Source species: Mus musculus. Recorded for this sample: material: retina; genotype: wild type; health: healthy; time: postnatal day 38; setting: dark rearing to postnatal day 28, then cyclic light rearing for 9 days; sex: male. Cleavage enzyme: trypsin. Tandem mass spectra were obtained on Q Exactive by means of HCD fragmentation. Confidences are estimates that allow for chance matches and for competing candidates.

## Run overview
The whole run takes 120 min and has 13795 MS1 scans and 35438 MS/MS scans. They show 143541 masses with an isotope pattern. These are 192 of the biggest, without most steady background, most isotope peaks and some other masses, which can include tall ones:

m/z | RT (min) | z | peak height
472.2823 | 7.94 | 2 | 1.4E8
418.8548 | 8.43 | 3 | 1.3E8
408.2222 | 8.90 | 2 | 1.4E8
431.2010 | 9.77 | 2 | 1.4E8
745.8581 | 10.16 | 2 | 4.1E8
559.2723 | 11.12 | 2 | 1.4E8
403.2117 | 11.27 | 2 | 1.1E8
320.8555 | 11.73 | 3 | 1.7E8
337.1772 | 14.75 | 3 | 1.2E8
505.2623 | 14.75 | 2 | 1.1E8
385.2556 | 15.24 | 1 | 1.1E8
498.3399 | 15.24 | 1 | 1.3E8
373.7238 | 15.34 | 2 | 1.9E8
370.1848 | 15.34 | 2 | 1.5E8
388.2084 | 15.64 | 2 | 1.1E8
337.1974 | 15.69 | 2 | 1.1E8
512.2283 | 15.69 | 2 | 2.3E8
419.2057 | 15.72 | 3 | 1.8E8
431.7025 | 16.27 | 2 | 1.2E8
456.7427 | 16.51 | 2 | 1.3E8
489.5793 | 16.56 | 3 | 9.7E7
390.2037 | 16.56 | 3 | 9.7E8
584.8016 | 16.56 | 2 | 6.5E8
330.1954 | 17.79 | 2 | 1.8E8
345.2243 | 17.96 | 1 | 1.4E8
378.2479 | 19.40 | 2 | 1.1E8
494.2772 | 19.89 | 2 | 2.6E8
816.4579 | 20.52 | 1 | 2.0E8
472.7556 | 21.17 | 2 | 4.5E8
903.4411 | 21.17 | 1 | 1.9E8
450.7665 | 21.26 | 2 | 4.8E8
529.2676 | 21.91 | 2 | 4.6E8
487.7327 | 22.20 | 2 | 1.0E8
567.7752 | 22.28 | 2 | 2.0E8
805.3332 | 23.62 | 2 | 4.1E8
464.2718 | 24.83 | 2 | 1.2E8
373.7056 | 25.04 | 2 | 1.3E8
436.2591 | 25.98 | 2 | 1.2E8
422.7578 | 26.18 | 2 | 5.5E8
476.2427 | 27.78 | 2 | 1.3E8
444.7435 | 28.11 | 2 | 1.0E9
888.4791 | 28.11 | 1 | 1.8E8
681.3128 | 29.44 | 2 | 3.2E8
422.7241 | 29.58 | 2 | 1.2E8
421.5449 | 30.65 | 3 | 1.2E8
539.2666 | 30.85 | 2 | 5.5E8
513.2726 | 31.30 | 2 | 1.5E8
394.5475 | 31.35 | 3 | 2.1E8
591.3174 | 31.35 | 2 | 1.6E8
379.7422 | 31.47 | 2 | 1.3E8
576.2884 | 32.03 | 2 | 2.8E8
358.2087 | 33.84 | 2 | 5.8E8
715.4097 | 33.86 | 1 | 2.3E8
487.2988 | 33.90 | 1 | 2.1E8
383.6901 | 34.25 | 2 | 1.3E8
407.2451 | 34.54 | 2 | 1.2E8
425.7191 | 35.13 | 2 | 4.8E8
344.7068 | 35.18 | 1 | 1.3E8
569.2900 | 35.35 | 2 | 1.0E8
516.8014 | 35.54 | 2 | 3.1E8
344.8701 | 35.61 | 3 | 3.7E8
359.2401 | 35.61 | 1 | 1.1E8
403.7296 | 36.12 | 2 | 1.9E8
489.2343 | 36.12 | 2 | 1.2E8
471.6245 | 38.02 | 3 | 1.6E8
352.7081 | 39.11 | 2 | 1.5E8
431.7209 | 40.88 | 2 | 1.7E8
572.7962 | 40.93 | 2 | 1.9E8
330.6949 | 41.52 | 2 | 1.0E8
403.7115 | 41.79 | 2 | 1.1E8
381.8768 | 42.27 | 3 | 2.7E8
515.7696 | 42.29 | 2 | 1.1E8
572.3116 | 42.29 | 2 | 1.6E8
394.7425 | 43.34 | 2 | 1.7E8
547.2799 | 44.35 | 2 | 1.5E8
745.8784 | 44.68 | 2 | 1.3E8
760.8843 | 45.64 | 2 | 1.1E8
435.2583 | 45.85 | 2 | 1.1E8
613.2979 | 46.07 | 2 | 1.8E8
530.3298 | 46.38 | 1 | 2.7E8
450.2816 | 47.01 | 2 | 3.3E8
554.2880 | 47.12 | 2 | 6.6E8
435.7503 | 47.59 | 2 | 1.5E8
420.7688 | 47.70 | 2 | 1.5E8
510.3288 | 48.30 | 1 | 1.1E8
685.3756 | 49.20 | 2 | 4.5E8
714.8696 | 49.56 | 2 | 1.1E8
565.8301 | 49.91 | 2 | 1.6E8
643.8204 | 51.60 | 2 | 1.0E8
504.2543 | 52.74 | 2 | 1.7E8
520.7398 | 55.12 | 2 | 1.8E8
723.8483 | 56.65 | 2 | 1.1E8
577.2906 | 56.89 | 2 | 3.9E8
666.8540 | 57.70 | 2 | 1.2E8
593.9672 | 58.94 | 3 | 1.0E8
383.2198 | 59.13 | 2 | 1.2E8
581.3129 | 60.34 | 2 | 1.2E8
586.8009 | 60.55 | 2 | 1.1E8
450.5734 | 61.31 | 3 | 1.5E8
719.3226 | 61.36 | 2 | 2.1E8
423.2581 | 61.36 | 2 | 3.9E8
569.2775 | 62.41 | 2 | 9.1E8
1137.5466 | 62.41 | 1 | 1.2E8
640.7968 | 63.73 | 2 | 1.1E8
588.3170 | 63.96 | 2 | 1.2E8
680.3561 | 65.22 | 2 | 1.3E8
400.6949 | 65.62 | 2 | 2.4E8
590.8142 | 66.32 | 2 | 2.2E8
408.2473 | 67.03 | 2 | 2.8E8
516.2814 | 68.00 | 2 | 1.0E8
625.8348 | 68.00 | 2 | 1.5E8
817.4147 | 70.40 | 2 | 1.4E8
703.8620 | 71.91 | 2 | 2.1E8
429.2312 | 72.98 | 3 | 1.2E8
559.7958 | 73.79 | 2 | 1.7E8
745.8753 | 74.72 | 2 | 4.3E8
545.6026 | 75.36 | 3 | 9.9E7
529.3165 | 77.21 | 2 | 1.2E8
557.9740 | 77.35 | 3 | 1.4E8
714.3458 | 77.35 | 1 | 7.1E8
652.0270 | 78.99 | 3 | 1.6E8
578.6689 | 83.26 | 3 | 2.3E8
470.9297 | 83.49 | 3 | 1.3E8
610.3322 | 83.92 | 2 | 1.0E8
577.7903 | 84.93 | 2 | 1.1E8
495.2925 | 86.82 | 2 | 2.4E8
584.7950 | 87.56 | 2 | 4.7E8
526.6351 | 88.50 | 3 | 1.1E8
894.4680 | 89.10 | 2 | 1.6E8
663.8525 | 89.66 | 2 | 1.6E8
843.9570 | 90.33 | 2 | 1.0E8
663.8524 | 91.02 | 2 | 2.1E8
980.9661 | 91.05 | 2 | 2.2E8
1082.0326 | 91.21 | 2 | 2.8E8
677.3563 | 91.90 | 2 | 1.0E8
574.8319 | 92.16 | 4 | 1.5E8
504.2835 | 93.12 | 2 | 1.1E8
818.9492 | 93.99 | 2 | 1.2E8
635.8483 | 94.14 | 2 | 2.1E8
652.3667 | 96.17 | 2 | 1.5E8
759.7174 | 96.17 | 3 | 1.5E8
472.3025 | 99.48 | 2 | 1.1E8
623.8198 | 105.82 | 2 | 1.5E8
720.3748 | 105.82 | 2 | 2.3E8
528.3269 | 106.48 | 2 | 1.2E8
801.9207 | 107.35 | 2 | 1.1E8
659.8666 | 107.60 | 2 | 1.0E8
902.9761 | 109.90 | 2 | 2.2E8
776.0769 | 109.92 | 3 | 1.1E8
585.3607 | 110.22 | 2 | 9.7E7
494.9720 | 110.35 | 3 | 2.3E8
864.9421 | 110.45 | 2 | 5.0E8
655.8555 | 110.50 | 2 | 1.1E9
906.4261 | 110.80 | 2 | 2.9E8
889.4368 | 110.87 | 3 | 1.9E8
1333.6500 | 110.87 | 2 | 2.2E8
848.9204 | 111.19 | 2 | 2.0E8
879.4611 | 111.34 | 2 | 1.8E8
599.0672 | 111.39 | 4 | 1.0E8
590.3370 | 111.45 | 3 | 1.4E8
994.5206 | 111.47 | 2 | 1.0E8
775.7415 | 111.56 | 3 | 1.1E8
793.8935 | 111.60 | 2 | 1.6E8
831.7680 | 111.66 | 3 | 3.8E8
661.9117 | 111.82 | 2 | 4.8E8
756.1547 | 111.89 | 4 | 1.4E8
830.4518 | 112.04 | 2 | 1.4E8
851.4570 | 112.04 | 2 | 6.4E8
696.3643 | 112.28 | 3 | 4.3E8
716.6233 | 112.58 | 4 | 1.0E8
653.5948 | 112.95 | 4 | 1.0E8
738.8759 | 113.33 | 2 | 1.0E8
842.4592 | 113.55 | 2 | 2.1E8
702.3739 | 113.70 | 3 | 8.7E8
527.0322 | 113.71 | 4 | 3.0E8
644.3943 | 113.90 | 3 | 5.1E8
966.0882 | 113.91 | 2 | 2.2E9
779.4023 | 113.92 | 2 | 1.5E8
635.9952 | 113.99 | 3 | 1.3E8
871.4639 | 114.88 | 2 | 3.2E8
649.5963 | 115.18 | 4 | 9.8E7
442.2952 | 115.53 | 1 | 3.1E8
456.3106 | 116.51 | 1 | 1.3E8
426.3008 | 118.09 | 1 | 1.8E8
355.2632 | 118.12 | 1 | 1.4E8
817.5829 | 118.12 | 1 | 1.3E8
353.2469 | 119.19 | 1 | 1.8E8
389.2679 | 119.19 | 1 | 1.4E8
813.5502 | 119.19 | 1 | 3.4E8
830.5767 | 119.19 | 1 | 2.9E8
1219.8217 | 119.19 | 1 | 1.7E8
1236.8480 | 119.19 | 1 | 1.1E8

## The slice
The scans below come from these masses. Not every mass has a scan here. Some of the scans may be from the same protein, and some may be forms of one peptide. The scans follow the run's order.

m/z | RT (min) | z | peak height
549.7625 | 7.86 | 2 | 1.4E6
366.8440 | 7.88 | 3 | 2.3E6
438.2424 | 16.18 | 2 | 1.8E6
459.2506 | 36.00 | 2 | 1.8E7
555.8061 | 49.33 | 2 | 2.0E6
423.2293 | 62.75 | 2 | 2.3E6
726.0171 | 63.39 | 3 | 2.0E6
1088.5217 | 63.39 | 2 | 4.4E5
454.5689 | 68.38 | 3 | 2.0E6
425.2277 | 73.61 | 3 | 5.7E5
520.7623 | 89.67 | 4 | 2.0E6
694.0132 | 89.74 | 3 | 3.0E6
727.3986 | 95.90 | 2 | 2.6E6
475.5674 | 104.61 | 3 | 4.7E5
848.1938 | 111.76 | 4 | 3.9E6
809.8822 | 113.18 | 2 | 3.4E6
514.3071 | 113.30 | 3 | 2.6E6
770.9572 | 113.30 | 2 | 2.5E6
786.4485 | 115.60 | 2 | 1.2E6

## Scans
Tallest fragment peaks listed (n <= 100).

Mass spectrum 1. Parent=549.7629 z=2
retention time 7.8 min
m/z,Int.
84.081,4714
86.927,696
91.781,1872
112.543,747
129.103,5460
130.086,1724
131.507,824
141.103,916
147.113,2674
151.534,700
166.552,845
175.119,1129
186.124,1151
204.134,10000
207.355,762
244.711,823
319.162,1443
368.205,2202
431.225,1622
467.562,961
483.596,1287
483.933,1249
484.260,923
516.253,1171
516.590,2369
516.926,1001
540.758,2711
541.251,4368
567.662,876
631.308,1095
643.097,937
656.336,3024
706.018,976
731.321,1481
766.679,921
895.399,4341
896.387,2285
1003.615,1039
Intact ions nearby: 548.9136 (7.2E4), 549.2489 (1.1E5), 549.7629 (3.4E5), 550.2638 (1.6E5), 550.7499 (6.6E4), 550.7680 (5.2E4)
Peak labels: 147.11 is y1 +K | 204.13 is y2 +G | 319.16 is y3 +D | 731.32 is y7 | 368.21 is b3 +NPR | 895.40 is b8 | 129.10 is y1-H2O | 130.09 is y1-NH3 | 186.12 is y2-H2O | 540.76 is p-H2O++ | 541.25 is p-NH3++ | 84.08 is immonium K-NH3
Assignment: NPRPGEEDGK [highly likely]
Protein: Guanylate kinase (Guk1, Q64520)

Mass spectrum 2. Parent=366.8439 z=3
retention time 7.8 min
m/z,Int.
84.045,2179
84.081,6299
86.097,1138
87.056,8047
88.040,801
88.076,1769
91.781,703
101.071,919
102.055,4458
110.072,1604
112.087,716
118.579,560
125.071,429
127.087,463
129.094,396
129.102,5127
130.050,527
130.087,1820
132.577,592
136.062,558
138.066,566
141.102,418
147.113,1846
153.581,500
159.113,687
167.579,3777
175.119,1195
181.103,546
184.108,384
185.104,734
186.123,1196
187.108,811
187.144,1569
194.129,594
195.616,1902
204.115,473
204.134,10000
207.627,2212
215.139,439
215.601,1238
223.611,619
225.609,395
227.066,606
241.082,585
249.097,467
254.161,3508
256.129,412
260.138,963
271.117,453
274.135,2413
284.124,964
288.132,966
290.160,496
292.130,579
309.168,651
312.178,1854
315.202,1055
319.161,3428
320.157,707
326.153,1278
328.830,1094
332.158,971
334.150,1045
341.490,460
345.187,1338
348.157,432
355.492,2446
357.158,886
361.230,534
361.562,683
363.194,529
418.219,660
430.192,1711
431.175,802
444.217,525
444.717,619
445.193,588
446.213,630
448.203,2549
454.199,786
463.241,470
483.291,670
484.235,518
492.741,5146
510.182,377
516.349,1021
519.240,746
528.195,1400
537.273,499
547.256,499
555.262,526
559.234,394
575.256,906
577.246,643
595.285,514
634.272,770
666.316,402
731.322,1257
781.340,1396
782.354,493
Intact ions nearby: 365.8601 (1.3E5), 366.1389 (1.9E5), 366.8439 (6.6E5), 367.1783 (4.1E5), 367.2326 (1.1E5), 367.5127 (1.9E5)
Same neutral mass as scan 1, at another charge and at about the same time. The peaks in common include scan 1's y1, y2, y3 and y7.
Peak labels: 147.11 is y1 +K | 204.13 is y2 +G | 319.16 is y3 +D | 448.20 is y4 +E | 577.25 is y5 +E | 634.27 is y6 +G | 731.32 is y7 +P | 444.22 is y8++ +R | 492.74 is y9++ +P | 328.83 is y9+++ | 129.10 is y1-H2O | 130.09 is y1-NH3 | 186.12 is y2-H2O | 187.11 is y2-NH3 | 430.19 is y4-H2O | 431.18 is y4-NH3 | 215.60 is y4-H2O++ | 559.23 is y5-H2O | 357.16 is y7-H2O++ | 87.06 is a1 | 184.11 is a2 | 284.12 is PGE internal | 528.20 is PGEED internal | 666.32 is PRPGEE internal | 84.05 is immonium E-H2O | 84.08 is immonium K-NH3 | 88.04 is immonium D | 102.06 is immonium E | 112.09 is immonium R-NH3
Assignment: NPRPGEEDGK [almost certain]
Protein: Guanylate kinase (Guk1, Q64520)

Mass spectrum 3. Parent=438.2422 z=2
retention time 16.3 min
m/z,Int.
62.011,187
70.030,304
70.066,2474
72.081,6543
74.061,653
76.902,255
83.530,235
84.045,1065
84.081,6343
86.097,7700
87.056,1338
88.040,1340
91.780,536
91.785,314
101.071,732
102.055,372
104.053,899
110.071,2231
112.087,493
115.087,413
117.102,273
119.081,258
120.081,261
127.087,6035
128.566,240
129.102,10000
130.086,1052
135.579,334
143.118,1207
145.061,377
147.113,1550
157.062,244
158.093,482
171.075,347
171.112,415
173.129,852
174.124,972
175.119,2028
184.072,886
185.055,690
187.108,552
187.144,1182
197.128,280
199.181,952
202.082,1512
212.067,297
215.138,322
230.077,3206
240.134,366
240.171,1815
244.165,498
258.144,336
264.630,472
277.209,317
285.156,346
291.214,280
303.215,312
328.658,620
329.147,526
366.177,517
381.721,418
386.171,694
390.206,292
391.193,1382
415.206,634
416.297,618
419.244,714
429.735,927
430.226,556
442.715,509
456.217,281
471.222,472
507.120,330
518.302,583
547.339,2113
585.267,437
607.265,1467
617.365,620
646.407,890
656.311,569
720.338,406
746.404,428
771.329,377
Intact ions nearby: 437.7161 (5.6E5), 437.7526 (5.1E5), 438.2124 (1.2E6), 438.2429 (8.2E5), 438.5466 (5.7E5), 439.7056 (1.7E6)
Peak labels: 147.11 is y1 +K | 303.22 is y2 +R | 416.30 is y3 +I | 547.34 is y4 +M | 646.41 is y5 +V | 230.08 is b2 +ND | 329.15 is b3 +V | 129.10 is y1-H2O | 130.09 is y1-NH3 | 212.07 is b2-H2O | 87.06 is a1 | 202.08 is a2 | 72.08 is immonium V | 84.08 is immonium K-NH3 | 86.10 is immonium L/I | 88.04 is immonium D | 104.05 is immonium M | 112.09 is immonium R-NH3
Assignment: NDVMIRK [almost certain]
Protein: Protein mago nashi homolog 2 (Magohb, Q9CQL1) (or a close relative)

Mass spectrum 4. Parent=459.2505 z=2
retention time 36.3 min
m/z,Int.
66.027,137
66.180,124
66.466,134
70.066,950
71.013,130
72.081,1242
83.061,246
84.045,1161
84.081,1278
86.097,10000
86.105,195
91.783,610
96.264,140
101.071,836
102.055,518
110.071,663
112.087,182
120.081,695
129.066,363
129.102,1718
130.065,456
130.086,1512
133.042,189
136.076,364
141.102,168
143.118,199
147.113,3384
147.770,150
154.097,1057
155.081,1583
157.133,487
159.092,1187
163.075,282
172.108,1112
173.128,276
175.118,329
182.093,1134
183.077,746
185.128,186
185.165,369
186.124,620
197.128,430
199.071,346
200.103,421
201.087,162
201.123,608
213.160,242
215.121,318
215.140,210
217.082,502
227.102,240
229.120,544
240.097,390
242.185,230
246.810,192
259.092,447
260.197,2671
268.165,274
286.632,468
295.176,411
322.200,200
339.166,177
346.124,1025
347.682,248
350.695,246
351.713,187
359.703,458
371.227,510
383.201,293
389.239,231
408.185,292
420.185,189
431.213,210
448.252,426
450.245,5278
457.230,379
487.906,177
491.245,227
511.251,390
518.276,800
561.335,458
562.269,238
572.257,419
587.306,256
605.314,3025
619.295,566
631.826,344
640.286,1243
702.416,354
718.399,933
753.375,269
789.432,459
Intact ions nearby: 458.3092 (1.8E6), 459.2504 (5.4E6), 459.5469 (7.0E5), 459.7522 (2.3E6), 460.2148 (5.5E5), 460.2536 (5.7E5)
Peak labels: 147.11 is y1 +K | 260.20 is y2 +I | 389.24 is y3 +E | 518.28 is y4 +E | 605.31 is y5 +S | 718.40 is y6 +L | 359.70 is y6++ | 789.43 is y7 +A | 200.10 is b2 +QA | 129.10 is y1-H2O | 130.09 is y1-NH3 | 242.19 is y2-H2O | 371.23 is y3-H2O | 587.31 is y5-H2O | 350.70 is y6-H2O++ | 182.09 is b2-H2O | 183.08 is b2-NH3 | 295.18 is b3-H2O | 511.25 is b5-H2O | 753.38 is b7-H2O | 101.07 is a1 | 172.11 is a2 | 450.25 is p-H2O++ | 157.13 is AL-CO internal | 173.13 is LS-CO internal | 185.13 is AL internal | 199.07 is SE-H2O internal | 201.12 is LS internal | 217.08 is SE internal | 259.09 is EE internal | 346.12 is SEE internal | 84.05 is immonium E-H2O | 84.08 is immonium K-NH3 | 86.10 is immonium L/I | 102.06 is immonium E
Assignment: QALSEEIK [almost certain]
Protein: Guanylate kinase (Guk1, Q64520)

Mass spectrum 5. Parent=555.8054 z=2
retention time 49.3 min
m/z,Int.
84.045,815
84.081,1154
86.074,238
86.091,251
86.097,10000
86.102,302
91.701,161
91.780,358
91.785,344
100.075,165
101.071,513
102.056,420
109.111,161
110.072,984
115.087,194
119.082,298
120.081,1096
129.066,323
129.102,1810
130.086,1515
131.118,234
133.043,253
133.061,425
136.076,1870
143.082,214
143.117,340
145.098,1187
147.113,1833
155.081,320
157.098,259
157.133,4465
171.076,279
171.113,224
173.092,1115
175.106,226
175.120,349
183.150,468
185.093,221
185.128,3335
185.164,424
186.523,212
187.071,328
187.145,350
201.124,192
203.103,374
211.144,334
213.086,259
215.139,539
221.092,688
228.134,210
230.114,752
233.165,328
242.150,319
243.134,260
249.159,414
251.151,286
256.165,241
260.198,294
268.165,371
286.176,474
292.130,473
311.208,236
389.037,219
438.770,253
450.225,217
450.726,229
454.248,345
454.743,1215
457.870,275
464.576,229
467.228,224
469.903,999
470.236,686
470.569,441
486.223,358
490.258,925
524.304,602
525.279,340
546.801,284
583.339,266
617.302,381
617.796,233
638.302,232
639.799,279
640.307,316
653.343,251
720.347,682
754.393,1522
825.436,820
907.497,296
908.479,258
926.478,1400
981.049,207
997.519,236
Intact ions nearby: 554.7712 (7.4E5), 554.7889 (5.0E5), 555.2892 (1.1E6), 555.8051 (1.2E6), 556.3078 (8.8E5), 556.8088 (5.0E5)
Peak labels: 147.11 is y1 +K | 260.20 is y2 +I | 524.30 is y4 +TY | 653.34 is y5 +E | 754.39 is y6 +T | 825.44 is y7 +A | 926.48 is y8 +T | 997.52 is y9 +A | 185.13 is b2 +LA | 286.18 is b3 +T | 129.10 is y1-H2O | 130.09 is y1-NH3 | 908.48 is y8-H2O | 454.74 is y8-H2O++ | 490.26 is y9-H2O++ | 268.17 is b3-H2O | 157.13 is a2 | 546.80 is p-H2O++ | 145.10 is AT-CO internal | 155.08 is AT-H2O internal | 173.09 is AT internal | 84.05 is immonium E-H2O | 84.08 is immonium K-NH3 | 86.10 is immonium L/I | 102.06 is immonium E | 136.08 is immonium Y
Assignment: LATATETYIK [almost certain]
Protein: Unconventional myosin-Va (Myo5a, Q99104)

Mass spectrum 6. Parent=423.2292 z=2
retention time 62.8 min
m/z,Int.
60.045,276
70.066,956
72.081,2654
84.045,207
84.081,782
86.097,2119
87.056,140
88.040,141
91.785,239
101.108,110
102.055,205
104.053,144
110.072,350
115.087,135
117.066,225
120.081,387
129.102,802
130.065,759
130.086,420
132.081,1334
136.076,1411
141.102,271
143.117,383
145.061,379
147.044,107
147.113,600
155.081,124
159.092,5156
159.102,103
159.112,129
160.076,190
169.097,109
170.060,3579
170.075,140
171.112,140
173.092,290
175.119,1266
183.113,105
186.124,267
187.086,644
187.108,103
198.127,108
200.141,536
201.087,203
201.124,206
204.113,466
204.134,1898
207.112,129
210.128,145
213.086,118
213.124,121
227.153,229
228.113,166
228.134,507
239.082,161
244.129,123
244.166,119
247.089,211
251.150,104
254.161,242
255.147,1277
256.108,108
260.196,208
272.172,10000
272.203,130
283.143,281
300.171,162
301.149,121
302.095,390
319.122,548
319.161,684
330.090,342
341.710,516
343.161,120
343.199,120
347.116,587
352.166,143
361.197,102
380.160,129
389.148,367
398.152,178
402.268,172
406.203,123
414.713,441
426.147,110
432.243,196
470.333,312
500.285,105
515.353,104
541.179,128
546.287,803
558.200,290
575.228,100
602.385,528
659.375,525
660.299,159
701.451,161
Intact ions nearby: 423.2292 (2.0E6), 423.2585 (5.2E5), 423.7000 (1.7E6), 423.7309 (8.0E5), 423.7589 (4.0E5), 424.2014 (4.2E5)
Peak labels: 147.11 is y1 +K | 204.13 is y2 +G | 319.16 is y3 +D | 432.24 is y4 +I | 546.29 is y5 +N | 659.38 is y6 +I | 300.17 is b2 +WI | 129.10 is y1-H2O | 130.09 is y1-NH3 | 186.12 is y2-H2O | 187.11 is y2-NH3 | 301.15 is y3-H2O | 272.17 is a2 | 414.71 is p-NH3++ | 200.14 is IN-CO internal | 228.13 is IN internal | 343.16 is NID internal | 84.08 is immonium K-NH3 | 86.10 is immonium L/I | 87.06 is immonium N | 88.04 is immonium D | 101.11 is immonium K | 159.09 is immonium W
Assignment: WINIDGK [almost certain]
Protein: Regulator of G-protein signaling 9 (Rgs9, O54828)
Probable second peptide in the scan: SGVSLAALK, charge 2, m/z 423.26; its peaks: 145.06 is b2 | 244.13 is b3 | 260.20 is y2 | 402.27 is y4 | 515.35 is y5 | 602.39 is y6 | 701.45 is y7

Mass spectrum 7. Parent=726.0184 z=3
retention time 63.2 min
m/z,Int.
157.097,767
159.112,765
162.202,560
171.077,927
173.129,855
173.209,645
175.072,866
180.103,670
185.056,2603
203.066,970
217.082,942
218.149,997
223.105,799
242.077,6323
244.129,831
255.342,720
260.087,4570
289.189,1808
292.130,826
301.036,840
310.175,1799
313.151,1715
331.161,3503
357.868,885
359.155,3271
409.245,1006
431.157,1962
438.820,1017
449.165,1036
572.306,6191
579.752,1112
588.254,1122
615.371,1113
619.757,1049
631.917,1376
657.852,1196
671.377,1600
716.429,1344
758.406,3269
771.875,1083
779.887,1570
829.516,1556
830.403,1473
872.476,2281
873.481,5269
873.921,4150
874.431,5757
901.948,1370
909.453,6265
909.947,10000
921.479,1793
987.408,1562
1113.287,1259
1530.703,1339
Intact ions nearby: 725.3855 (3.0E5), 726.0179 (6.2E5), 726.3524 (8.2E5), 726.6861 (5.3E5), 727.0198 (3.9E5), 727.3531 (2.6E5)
Peak labels: 218.15 is y2 +AK | 289.19 is y3 +A | 716.43 is y8 | 829.52 is y9 +I | 657.85 is y14++ | 779.89 is y16++ +ED | 830.40 is y17++ +T | 873.92 is y18++ +S | 909.45 is y19++ +A | 203.07 is b2 +DS | 260.09 is b3 +G | 359.16 is b4 +V | 185.06 is b2-H2O | 242.08 is b3-H2O | 175.07 is a2 | 331.16 is a4 | 244.13 is SGV internal | 909.95 is y19++ isotope
Assignment: DSGVASTEDSSSSHITAAALAAK [almost certain]
Protein: Gephyrin (Gphn, Q8BUV3)

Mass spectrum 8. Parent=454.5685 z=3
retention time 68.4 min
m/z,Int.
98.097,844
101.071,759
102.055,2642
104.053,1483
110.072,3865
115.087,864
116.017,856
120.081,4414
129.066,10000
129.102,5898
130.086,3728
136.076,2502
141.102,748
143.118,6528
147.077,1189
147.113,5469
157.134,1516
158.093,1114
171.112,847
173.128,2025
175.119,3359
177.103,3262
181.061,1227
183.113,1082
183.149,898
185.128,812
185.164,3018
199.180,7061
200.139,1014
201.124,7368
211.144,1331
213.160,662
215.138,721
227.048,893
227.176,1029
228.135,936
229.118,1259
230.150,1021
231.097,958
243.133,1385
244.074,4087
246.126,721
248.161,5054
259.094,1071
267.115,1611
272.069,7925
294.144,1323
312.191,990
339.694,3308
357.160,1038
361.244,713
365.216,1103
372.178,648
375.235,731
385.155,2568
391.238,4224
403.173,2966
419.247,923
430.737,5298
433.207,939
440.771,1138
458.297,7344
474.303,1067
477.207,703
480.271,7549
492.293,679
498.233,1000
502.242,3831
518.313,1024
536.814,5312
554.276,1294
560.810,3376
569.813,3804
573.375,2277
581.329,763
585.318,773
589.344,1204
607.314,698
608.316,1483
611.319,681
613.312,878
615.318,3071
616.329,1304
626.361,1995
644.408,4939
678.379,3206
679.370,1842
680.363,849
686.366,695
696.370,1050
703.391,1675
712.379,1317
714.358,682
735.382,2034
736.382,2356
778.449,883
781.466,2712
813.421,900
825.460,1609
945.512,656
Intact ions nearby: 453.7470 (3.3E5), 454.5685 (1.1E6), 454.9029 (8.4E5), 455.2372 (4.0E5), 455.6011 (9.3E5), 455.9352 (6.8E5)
Peak labels: 147.11 is y1 +K | 248.16 is y2 +T | 361.24 is y3 +L | 458.30 is y4 +P | 365.22 is y6++ +RD | 430.74 is y7++ +M | 480.27 is y8++ +V | 536.81 is y9++ +L | 129.10 is y1-H2O | 130.09 is y1-NH3 | 230.15 is y2-H2O | 608.32 is y10-NH3++ | 272.07 is b2-H2O | 385.16 is b3-H2O | 102.06 is a1 | 312.19 is PLT internal | 403.17 is MRD internal | 502.24 is VMRD internal | 104.05 is immonium M
Assignment: EC[Carbamidomethyl]LVMRDPLTK [almost certain]
Protein: RNA-binding protein Musashi homolog 1 (Msi1, Q61474)

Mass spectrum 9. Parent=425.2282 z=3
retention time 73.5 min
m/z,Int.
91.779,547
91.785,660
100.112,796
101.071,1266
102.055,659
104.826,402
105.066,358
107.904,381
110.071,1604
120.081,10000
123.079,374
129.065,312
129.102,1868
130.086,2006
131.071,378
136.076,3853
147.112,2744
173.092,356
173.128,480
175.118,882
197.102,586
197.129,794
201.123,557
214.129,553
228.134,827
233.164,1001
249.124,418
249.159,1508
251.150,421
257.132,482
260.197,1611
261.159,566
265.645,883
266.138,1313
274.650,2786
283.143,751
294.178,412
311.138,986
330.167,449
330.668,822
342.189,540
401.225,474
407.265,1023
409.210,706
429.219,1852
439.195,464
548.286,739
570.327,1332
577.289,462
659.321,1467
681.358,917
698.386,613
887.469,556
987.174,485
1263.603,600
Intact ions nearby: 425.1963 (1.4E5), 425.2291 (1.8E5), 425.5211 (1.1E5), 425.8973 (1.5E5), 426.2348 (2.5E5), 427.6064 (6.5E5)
Peak labels: 147.11 is y1 +K | 260.20 is y2 +L | 407.27 is y3 +F | 570.33 is y4 +Y | 698.39 is y5 +Q | 214.13 is b2 +GR | 342.19 is b3 +Q | 429.22 is b4 +S | 129.10 is y1-H2O | 130.09 is y1-NH3 | 681.36 is y5-NH3 | 197.10 is b2-NH3 | 401.23 is a4 | 233.16 is FL-CO internal | 261.16 is FL internal | 283.14 is YF-CO internal | 311.14 is YF internal | 439.20 is FQY internal | 101.07 is immonium Q | 120.08 is immonium F | 136.08 is immonium Y
Assignment: GRQSFQYFLK [almost certain]
Protein: Regulator of G-protein signaling 9 (Rgs9, O54828)

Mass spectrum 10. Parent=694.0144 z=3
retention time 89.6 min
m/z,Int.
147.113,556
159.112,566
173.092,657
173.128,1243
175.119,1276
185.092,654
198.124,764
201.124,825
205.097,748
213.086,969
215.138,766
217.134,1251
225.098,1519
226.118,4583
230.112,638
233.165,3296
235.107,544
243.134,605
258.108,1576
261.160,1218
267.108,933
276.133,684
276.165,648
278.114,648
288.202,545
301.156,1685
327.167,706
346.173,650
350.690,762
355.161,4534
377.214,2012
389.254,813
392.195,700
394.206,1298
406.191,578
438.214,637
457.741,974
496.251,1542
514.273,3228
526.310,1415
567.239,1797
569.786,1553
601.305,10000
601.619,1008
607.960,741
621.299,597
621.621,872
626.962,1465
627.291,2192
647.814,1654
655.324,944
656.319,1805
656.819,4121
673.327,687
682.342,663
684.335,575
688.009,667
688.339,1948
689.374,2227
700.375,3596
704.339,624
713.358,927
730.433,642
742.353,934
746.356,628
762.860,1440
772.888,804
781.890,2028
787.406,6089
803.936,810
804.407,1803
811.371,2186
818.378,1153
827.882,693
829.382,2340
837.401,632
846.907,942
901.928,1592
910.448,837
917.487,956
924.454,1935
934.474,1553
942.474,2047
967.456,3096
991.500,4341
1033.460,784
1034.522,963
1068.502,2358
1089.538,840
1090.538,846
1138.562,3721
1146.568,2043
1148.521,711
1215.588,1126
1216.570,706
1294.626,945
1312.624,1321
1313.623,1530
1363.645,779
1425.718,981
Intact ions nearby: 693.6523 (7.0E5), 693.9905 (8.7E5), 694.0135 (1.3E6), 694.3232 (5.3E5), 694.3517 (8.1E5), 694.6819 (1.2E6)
Peak labels: 175.12 is y1 +R | 276.17 is y2 +T | 377.21 is y3 +T | 514.27 is y4 +H | 601.31 is y5 +S | 301.16 is y5++ | 700.38 is y6 +V | 350.69 is y6++ | 787.41 is y7 +S | 394.21 is y7++ | 934.47 is y8 +F | 991.50 is y9 +G | 496.25 is y9++ | 1138.56 is y10 +F | 569.79 is y10++ | 1425.72 is y13 +SSI | 713.36 is y13++ | 781.89 is y14++ +H | 910.45 is y16++ +QE | 656.32 is y17+++ +F | 261.16 is b2 +LF | 655.32 is b5 +QEH | 742.35 is b6 +S | 829.38 is b7 +S | 942.47 is b8 +I | 1089.54 is b9 +F | 1146.57 is b10 +G | 772.89 is y14-H2O++ | 837.40 is y15-H2O++ | 901.93 is y16-NH3++ | 811.37 is b7-H2O | 406.19 is b7-H2O++ | 924.45 is b8-H2O | 1363.65 is b12-NH3 | 233.17 is a2 | 688.01 is p-H2O+++ | 688.34 is p-NH3+++ | 173.13 is SI-CO internal | 201.12 is SI internal | 205.10 is FG internal | 225.10 is HS internal | 230.11 is QE-CO internal | 235.11 is FS internal | 258.11 is QE internal | 267.11 is EH internal | 276.13 is FQ internal | 1090.54 is b9 isotope
Assignment: LFQEHSSIFGFSVSHTTR [almost certain]
Protein: Guanylate kinase (Guk1, Q64520)

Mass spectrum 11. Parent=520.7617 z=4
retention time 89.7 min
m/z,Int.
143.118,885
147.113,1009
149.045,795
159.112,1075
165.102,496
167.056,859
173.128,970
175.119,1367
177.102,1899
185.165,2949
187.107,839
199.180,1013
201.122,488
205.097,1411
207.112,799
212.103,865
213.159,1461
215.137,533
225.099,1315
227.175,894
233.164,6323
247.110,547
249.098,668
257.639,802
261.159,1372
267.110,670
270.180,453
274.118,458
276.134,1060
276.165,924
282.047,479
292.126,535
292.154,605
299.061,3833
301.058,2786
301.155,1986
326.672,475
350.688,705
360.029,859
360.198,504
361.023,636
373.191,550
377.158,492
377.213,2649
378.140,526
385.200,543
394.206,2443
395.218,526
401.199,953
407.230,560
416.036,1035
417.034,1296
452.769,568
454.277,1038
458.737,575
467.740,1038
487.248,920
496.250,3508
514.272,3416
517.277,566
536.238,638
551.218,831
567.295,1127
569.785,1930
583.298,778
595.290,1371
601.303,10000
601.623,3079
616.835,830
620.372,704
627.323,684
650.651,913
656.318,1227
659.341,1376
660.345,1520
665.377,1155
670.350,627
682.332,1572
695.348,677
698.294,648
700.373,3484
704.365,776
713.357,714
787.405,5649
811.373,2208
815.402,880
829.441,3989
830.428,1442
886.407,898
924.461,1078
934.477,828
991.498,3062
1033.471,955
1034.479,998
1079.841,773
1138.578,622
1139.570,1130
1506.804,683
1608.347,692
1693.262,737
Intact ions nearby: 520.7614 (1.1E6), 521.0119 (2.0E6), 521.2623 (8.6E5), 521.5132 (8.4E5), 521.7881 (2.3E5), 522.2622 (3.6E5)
The same neutral mass as scan 10, at another charge and at about the same time. The peaks in common include that scan's y7, y7++, y8, y9, y9++, y10++, y13++ and y17+++.
Peak labels: 175.12 is y1 +R | 276.17 is y2 +T | 377.21 is y3 +T | 514.27 is y4 +H | 257.64 is y4++ | 601.30 is y5 +S | 301.16 is y5++ | 700.37 is y6 +V | 350.69 is y6++ | 787.41 is y7 +S | 394.21 is y7++ | 934.48 is y8 +F | 467.74 is y8++ | 991.50 is y9 +G | 496.25 is y9++ | 569.79 is y10++ +F | 713.36 is y13++ +SSI | 656.32 is y17+++ | 261.16 is b2 +LF | 583.30 is y5-H2O | 292.15 is y5-H2O++ | 385.20 is y7-H2O++ | 458.74 is y8-H2O++ | 487.25 is y9-H2O++ | 811.37 is b7-H2O | 924.46 is b8-H2O | 233.16 is a2 | 159.11 is SV-CO internal | 173.13 is SI-CO internal | 177.10 is FG-CO internal | 187.11 is SV internal | 201.12 is SI internal | 205.10 is FG internal | 225.10 is HS internal | 249.10 is EH-H2O internal | 267.11 is EH internal | 274.12 is GFS-H2O internal | 276.13 is FQ internal | 292.13 is GFS internal
Assignment: LFQEHSSIFGFSVSHTTR [almost certain]
Protein: Guanylate kinase (Guk1, Q64520)

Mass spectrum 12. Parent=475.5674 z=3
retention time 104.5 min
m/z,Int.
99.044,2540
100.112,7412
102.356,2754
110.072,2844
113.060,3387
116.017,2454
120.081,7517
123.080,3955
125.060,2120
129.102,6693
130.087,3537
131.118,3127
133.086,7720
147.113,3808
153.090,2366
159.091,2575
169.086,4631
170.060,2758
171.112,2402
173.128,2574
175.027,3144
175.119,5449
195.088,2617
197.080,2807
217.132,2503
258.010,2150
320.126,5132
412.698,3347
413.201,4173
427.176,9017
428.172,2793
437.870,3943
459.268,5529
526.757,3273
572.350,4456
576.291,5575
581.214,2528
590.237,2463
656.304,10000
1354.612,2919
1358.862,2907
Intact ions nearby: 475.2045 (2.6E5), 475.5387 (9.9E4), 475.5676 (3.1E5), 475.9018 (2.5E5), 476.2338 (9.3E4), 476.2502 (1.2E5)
Peak labels: 175.12 is y1 +R | 459.27 is y4 +QGV | 572.35 is y5 +L | 412.70 is y7++ +VD[Cation:Ca] | 526.76 is y9++ +LD | 576.29 is y10++ +V | 656.30 is y11++ +C[Carbamidomethyl] | 437.87 is y11+++
Assignment: IC[Carbamidomethyl]VLDVDLQGVR with a calcium ion in place of two protons (+37.947 Da) (unlocalised) [highly likely]
Protein: Guanylate kinase (Guk1, Q64520)

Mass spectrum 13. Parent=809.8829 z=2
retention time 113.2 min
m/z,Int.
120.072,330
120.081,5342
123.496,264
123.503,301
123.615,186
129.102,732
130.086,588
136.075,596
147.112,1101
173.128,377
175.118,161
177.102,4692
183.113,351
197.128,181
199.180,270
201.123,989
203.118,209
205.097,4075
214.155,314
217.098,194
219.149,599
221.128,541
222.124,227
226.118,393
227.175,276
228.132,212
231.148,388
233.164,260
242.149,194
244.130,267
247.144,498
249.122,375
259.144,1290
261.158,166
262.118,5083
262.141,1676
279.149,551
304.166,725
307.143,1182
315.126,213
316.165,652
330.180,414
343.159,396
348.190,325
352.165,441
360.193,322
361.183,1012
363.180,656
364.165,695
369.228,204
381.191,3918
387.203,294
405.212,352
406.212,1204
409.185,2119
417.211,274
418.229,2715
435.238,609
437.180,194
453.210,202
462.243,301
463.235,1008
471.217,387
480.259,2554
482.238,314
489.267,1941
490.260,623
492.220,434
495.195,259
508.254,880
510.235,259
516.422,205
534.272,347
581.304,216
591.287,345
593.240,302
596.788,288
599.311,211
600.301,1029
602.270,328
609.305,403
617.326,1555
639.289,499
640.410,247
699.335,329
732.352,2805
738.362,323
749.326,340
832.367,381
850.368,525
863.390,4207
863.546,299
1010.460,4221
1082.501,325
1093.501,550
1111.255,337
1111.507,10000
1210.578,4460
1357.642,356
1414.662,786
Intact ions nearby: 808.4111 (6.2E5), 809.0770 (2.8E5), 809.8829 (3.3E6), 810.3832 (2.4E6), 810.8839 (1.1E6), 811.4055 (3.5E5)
Peak labels: 147.11 is y1 +K | 262.14 is y2 +D | 418.23 is y4 +GV | 489.27 is y5 +A | 617.33 is y6 +Q | 732.35 is y7 +D | 863.39 is y8 +M | 1010.46 is y9 +F | 1111.51 is y10 +T | 1210.58 is y11 +V | 1414.66 is y13 +GF | 205.10 is b2 +GF | 262.12 is b3 +G | 409.19 is b4 +F | 508.25 is b5 +V | 609.31 is b6 +T | 129.10 is y1-H2O | 130.09 is y1-NH3 | 244.13 is y2-H2O | 599.31 is y6-H2O | 600.30 is y6-NH3 | 1093.50 is y10-H2O | 596.79 is y11-H2O++ | 591.29 is b6-H2O | 738.36 is b7-H2O | 177.10 is a2 | 381.19 is a4 | 480.26 is a5 | 581.30 is a6 | 173.13 is VT-CO internal | 183.11 is VT-H2O internal | 201.12 is VT internal | 219.15 is FV-CO internal | 221.13 is TF-CO internal | 228.13 is AGV internal | 247.14 is FV internal | 249.12 is TF internal | 304.17 is GFV internal | 330.18 is FVT-H2O internal | 343.16 is AGVD internal | 348.19 is FVT internal | 352.17 is FGF internal | 405.21 is GFVT internal | 120.08 is immonium F
Assignment: GFGFVTFMDQAGVDK [almost certain]
Protein: RNA-binding protein Musashi homolog 1 (Msi1, Q61474)

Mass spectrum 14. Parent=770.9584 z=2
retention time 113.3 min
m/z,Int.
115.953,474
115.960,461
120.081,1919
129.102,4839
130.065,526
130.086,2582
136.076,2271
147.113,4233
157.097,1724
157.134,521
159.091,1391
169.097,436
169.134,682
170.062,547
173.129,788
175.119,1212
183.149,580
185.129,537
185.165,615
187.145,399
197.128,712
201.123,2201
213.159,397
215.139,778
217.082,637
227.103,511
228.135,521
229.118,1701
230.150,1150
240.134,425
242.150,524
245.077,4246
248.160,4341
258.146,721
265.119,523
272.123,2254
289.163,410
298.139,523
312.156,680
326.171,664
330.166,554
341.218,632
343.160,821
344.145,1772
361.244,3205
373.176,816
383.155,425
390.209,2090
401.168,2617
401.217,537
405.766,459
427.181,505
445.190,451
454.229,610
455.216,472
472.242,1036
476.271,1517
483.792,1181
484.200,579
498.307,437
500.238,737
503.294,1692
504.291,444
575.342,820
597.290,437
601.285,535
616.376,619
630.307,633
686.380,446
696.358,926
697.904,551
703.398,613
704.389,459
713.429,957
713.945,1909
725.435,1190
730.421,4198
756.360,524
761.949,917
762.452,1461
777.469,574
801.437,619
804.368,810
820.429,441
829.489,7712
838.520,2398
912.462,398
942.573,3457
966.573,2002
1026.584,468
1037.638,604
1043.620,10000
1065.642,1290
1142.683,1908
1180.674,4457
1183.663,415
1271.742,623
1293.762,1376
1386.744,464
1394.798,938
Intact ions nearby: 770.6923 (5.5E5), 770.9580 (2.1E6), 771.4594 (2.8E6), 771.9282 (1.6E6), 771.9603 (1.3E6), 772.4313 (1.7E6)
Peak labels: 147.11 is y1 +K | 248.16 is y2 +T | 361.24 is y3 +L | 476.27 is y4 +D | 575.34 is y5 +V | 703.40 is y6 +Q | 1043.62 is y9 +NLL | 229.12 is b2 +DL | 498.31 is b4 +LR | 725.44 is b6 +NL | 838.52 is b7 +L | 966.57 is b8 +Q | 483.79 is b8++ | 1065.64 is b9 +V | 1180.67 is b10 +D | 1293.76 is b11 +L | 1394.80 is b12 +T | 697.90 is b12++ | 129.10 is y1-H2O | 130.09 is y1-NH3 | 230.15 is y2-H2O | 686.38 is y6-NH3 | 1026.58 is y9-NH3 | 201.12 is a2 | 761.95 is p-H2O++ | 762.45 is p-NH3++ | 312.16 is DLT-H2O internal | 330.17 is DLT internal | 341.22 is NLL internal | 343.16 is QVD internal
Assignment: DLLRNLLQVDLTK [almost certain]
Protein: cAMP-dependent protein kinase catalytic subunit alpha (Prkaca, P05132) (or a close relative)

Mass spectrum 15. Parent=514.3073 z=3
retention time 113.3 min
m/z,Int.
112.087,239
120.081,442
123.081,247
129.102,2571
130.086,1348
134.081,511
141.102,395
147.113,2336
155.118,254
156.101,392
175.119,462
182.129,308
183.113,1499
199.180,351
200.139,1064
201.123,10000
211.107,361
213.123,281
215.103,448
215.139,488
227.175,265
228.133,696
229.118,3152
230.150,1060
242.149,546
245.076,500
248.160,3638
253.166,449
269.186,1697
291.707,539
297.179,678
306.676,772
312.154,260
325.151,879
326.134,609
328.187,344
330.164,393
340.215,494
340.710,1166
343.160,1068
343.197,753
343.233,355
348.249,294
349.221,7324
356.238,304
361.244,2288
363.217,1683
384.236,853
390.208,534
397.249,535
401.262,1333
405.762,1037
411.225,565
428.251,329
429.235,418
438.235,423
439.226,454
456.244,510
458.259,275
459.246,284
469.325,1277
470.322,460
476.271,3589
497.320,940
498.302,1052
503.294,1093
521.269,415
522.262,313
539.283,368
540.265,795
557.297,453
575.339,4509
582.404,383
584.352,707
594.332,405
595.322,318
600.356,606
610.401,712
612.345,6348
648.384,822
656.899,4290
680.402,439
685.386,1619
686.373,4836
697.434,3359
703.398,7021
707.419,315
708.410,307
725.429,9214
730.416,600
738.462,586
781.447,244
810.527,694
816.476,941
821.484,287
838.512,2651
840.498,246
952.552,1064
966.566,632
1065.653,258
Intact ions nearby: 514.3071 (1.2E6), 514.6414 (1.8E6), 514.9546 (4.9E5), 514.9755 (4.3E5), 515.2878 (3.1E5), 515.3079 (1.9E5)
The same neutral mass as scan 14, at another charge and at about the same time. Recurring here: scan 14's b7, b8, y1, y2, y3, y4, y5 and y6.
Peak labels: 147.11 is y1 +K | 248.16 is y2 +T | 361.24 is y3 +L | 476.27 is y4 +D | 575.34 is y5 +V | 703.40 is y6 +Q | 816.48 is y7 +L | 600.36 is y10++ +RNL | 656.90 is y11++ +L | 229.12 is b2 +DL | 498.30 is b4 +LR | 612.35 is b5 +N | 306.68 is b5++ | 725.43 is b6 +L | 363.22 is b6++ | 838.51 is b7 +L | 966.57 is b8 +Q | 129.10 is y1-H2O | 130.09 is y1-NH3 | 230.15 is y2-H2O | 343.23 is y3-H2O | 458.26 is y4-H2O | 459.25 is y4-NH3 | 685.39 is y6-H2O | 686.37 is y6-NH3 | 343.20 is y6-H2O++ | 648.38 is y11-NH3++ | 211.11 is b2-H2O | 594.33 is b5-H2O | 595.32 is b5-NH3 | 707.42 is b6-H2O | 708.41 is b6-NH3 | 821.48 is b7-NH3 | 201.12 is a2 | 584.35 is a5 | 697.43 is a6 | 199.18 is LL-CO internal | 200.14 is NL-CO internal | 215.10 is VD internal | 215.14 is LT internal | 227.18 is LL internal | 228.13 is NL internal | 242.15 is LQ internal | 312.15 is DLT-H2O internal | 328.19 is VDL internal | 330.16 is DLT internal | 343.16 is QVD internal | 384.24 is LRN internal | 429.24 is VDLT internal | 456.24 is LQVD internal | 497.32 is LLRN internal | 112.09 is immonium R-NH3
Assignment: DLLRNLLQVDLTK [almost certain]
Protein: cAMP-dependent protein kinase catalytic subunit alpha (Prkaca, P05132) (or a close relative)

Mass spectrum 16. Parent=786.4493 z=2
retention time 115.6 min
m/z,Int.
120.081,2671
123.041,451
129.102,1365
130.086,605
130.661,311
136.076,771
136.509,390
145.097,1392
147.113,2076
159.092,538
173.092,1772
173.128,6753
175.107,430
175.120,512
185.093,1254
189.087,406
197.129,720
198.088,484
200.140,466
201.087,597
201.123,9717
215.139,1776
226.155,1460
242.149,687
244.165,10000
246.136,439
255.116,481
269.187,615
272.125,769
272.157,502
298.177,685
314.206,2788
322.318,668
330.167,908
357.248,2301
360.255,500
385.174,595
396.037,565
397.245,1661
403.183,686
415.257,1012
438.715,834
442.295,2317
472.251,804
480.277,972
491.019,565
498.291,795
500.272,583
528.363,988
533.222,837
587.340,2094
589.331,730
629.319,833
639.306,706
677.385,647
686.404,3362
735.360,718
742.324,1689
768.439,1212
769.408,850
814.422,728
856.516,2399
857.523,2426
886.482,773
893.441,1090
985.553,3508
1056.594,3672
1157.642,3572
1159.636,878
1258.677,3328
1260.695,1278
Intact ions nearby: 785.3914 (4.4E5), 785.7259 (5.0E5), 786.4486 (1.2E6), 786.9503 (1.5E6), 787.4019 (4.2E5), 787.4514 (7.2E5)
Peak labels: 147.11 is y1 +K | 244.17 is y2 +P | 357.25 is y3 +I | 686.40 is y6 +VTE | 856.52 is y8 +AV | 1056.59 is y10 +AE | 1157.64 is y11 +T | 1258.68 is y12 +T | 201.12 is b2 +SL | 314.21 is b3 +L | 415.26 is b4 +T | 587.34 is b6 +TA | 886.48 is b9 +EAV | 985.55 is b10 +V | 129.10 is y1-H2O | 130.09 is y1-NH3 | 226.16 is y2-H2O | 768.44 is y7-NH3 | 677.39 is y13-H2O++ | 397.25 is b4-H2O | 498.29 is b5-H2O | 769.41 is b8-H2O | 173.13 is a2 | 145.10 is TA-CO internal | 173.09 is TA internal | 197.13 is LT-H2O internal | 201.09 is AE internal | 215.14 is LT internal | 272.13 is AEA internal | 330.17 is VTE internal | 403.18 is TTAE internal | 857.52 is y8 isotope
Assignment: SLLTTAEAVVTEIPK [almost certain]
Protein: 60 kDa heat shock protein, mitochondrial (Hspd1, P63038)

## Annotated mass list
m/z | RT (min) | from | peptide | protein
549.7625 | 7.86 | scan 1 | NPRPGEEDGK | Guk1
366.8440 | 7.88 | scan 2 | NPRPGEEDGK | Guk1
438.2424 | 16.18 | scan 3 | NDVMIRK | Magohb (or a close relative)
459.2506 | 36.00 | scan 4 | QALSEEIK | Guk1
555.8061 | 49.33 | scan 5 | LATATETYIK | Myo5a
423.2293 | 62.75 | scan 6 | WINIDGK | Rgs9
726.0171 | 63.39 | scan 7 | DSGVASTEDSSSSHITAAALAAK | Gphn
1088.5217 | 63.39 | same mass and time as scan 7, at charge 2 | DSGVASTEDSSSSHITAAALAAK | Gphn
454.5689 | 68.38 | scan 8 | EC[Carbamidomethyl]LVMRDPLTK | Msi1
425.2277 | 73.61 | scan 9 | GRQSFQYFLK | Rgs9
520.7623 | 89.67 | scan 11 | LFQEHSSIFGFSVSHTTR | Guk1
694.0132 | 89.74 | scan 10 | LFQEHSSIFGFSVSHTTR | Guk1
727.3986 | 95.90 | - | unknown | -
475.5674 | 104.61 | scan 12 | IC[Carbamidomethyl]VLDVDLQGVR + a calcium ion in place of two protons (+37.947 Da) (site open) | Guk1
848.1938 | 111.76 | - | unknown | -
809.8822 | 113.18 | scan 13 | GFGFVTFMDQAGVDK | Msi1
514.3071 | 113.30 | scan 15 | DLLRNLLQVDLTK | Prkaca (or a close relative)
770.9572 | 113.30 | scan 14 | DLLRNLLQVDLTK | Prkaca (or a close relative)
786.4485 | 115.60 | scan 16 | SLLTTAEAVVTEIPK | Hspd1

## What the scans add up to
- Scans 1, 2, 4, 10, 11 and 12: 4 peptides of Guanylate kinase (Guk1, Q64520). These scans cover residues 24-51, 97-108 and 183-190 of its 198 residues.
- Scans 6 and 9: 2 peptides of Regulator of G-protein signaling 9 (Rgs9, O54828). These scans cover residues 309-318 and 362-368 of its 675 residues.
- Scans 8 and 13: 2 peptides of RNA-binding protein Musashi homolog 1 (Msi1, Q61474). These scans cover residues 48-58 and 62-76 of its 362 residues.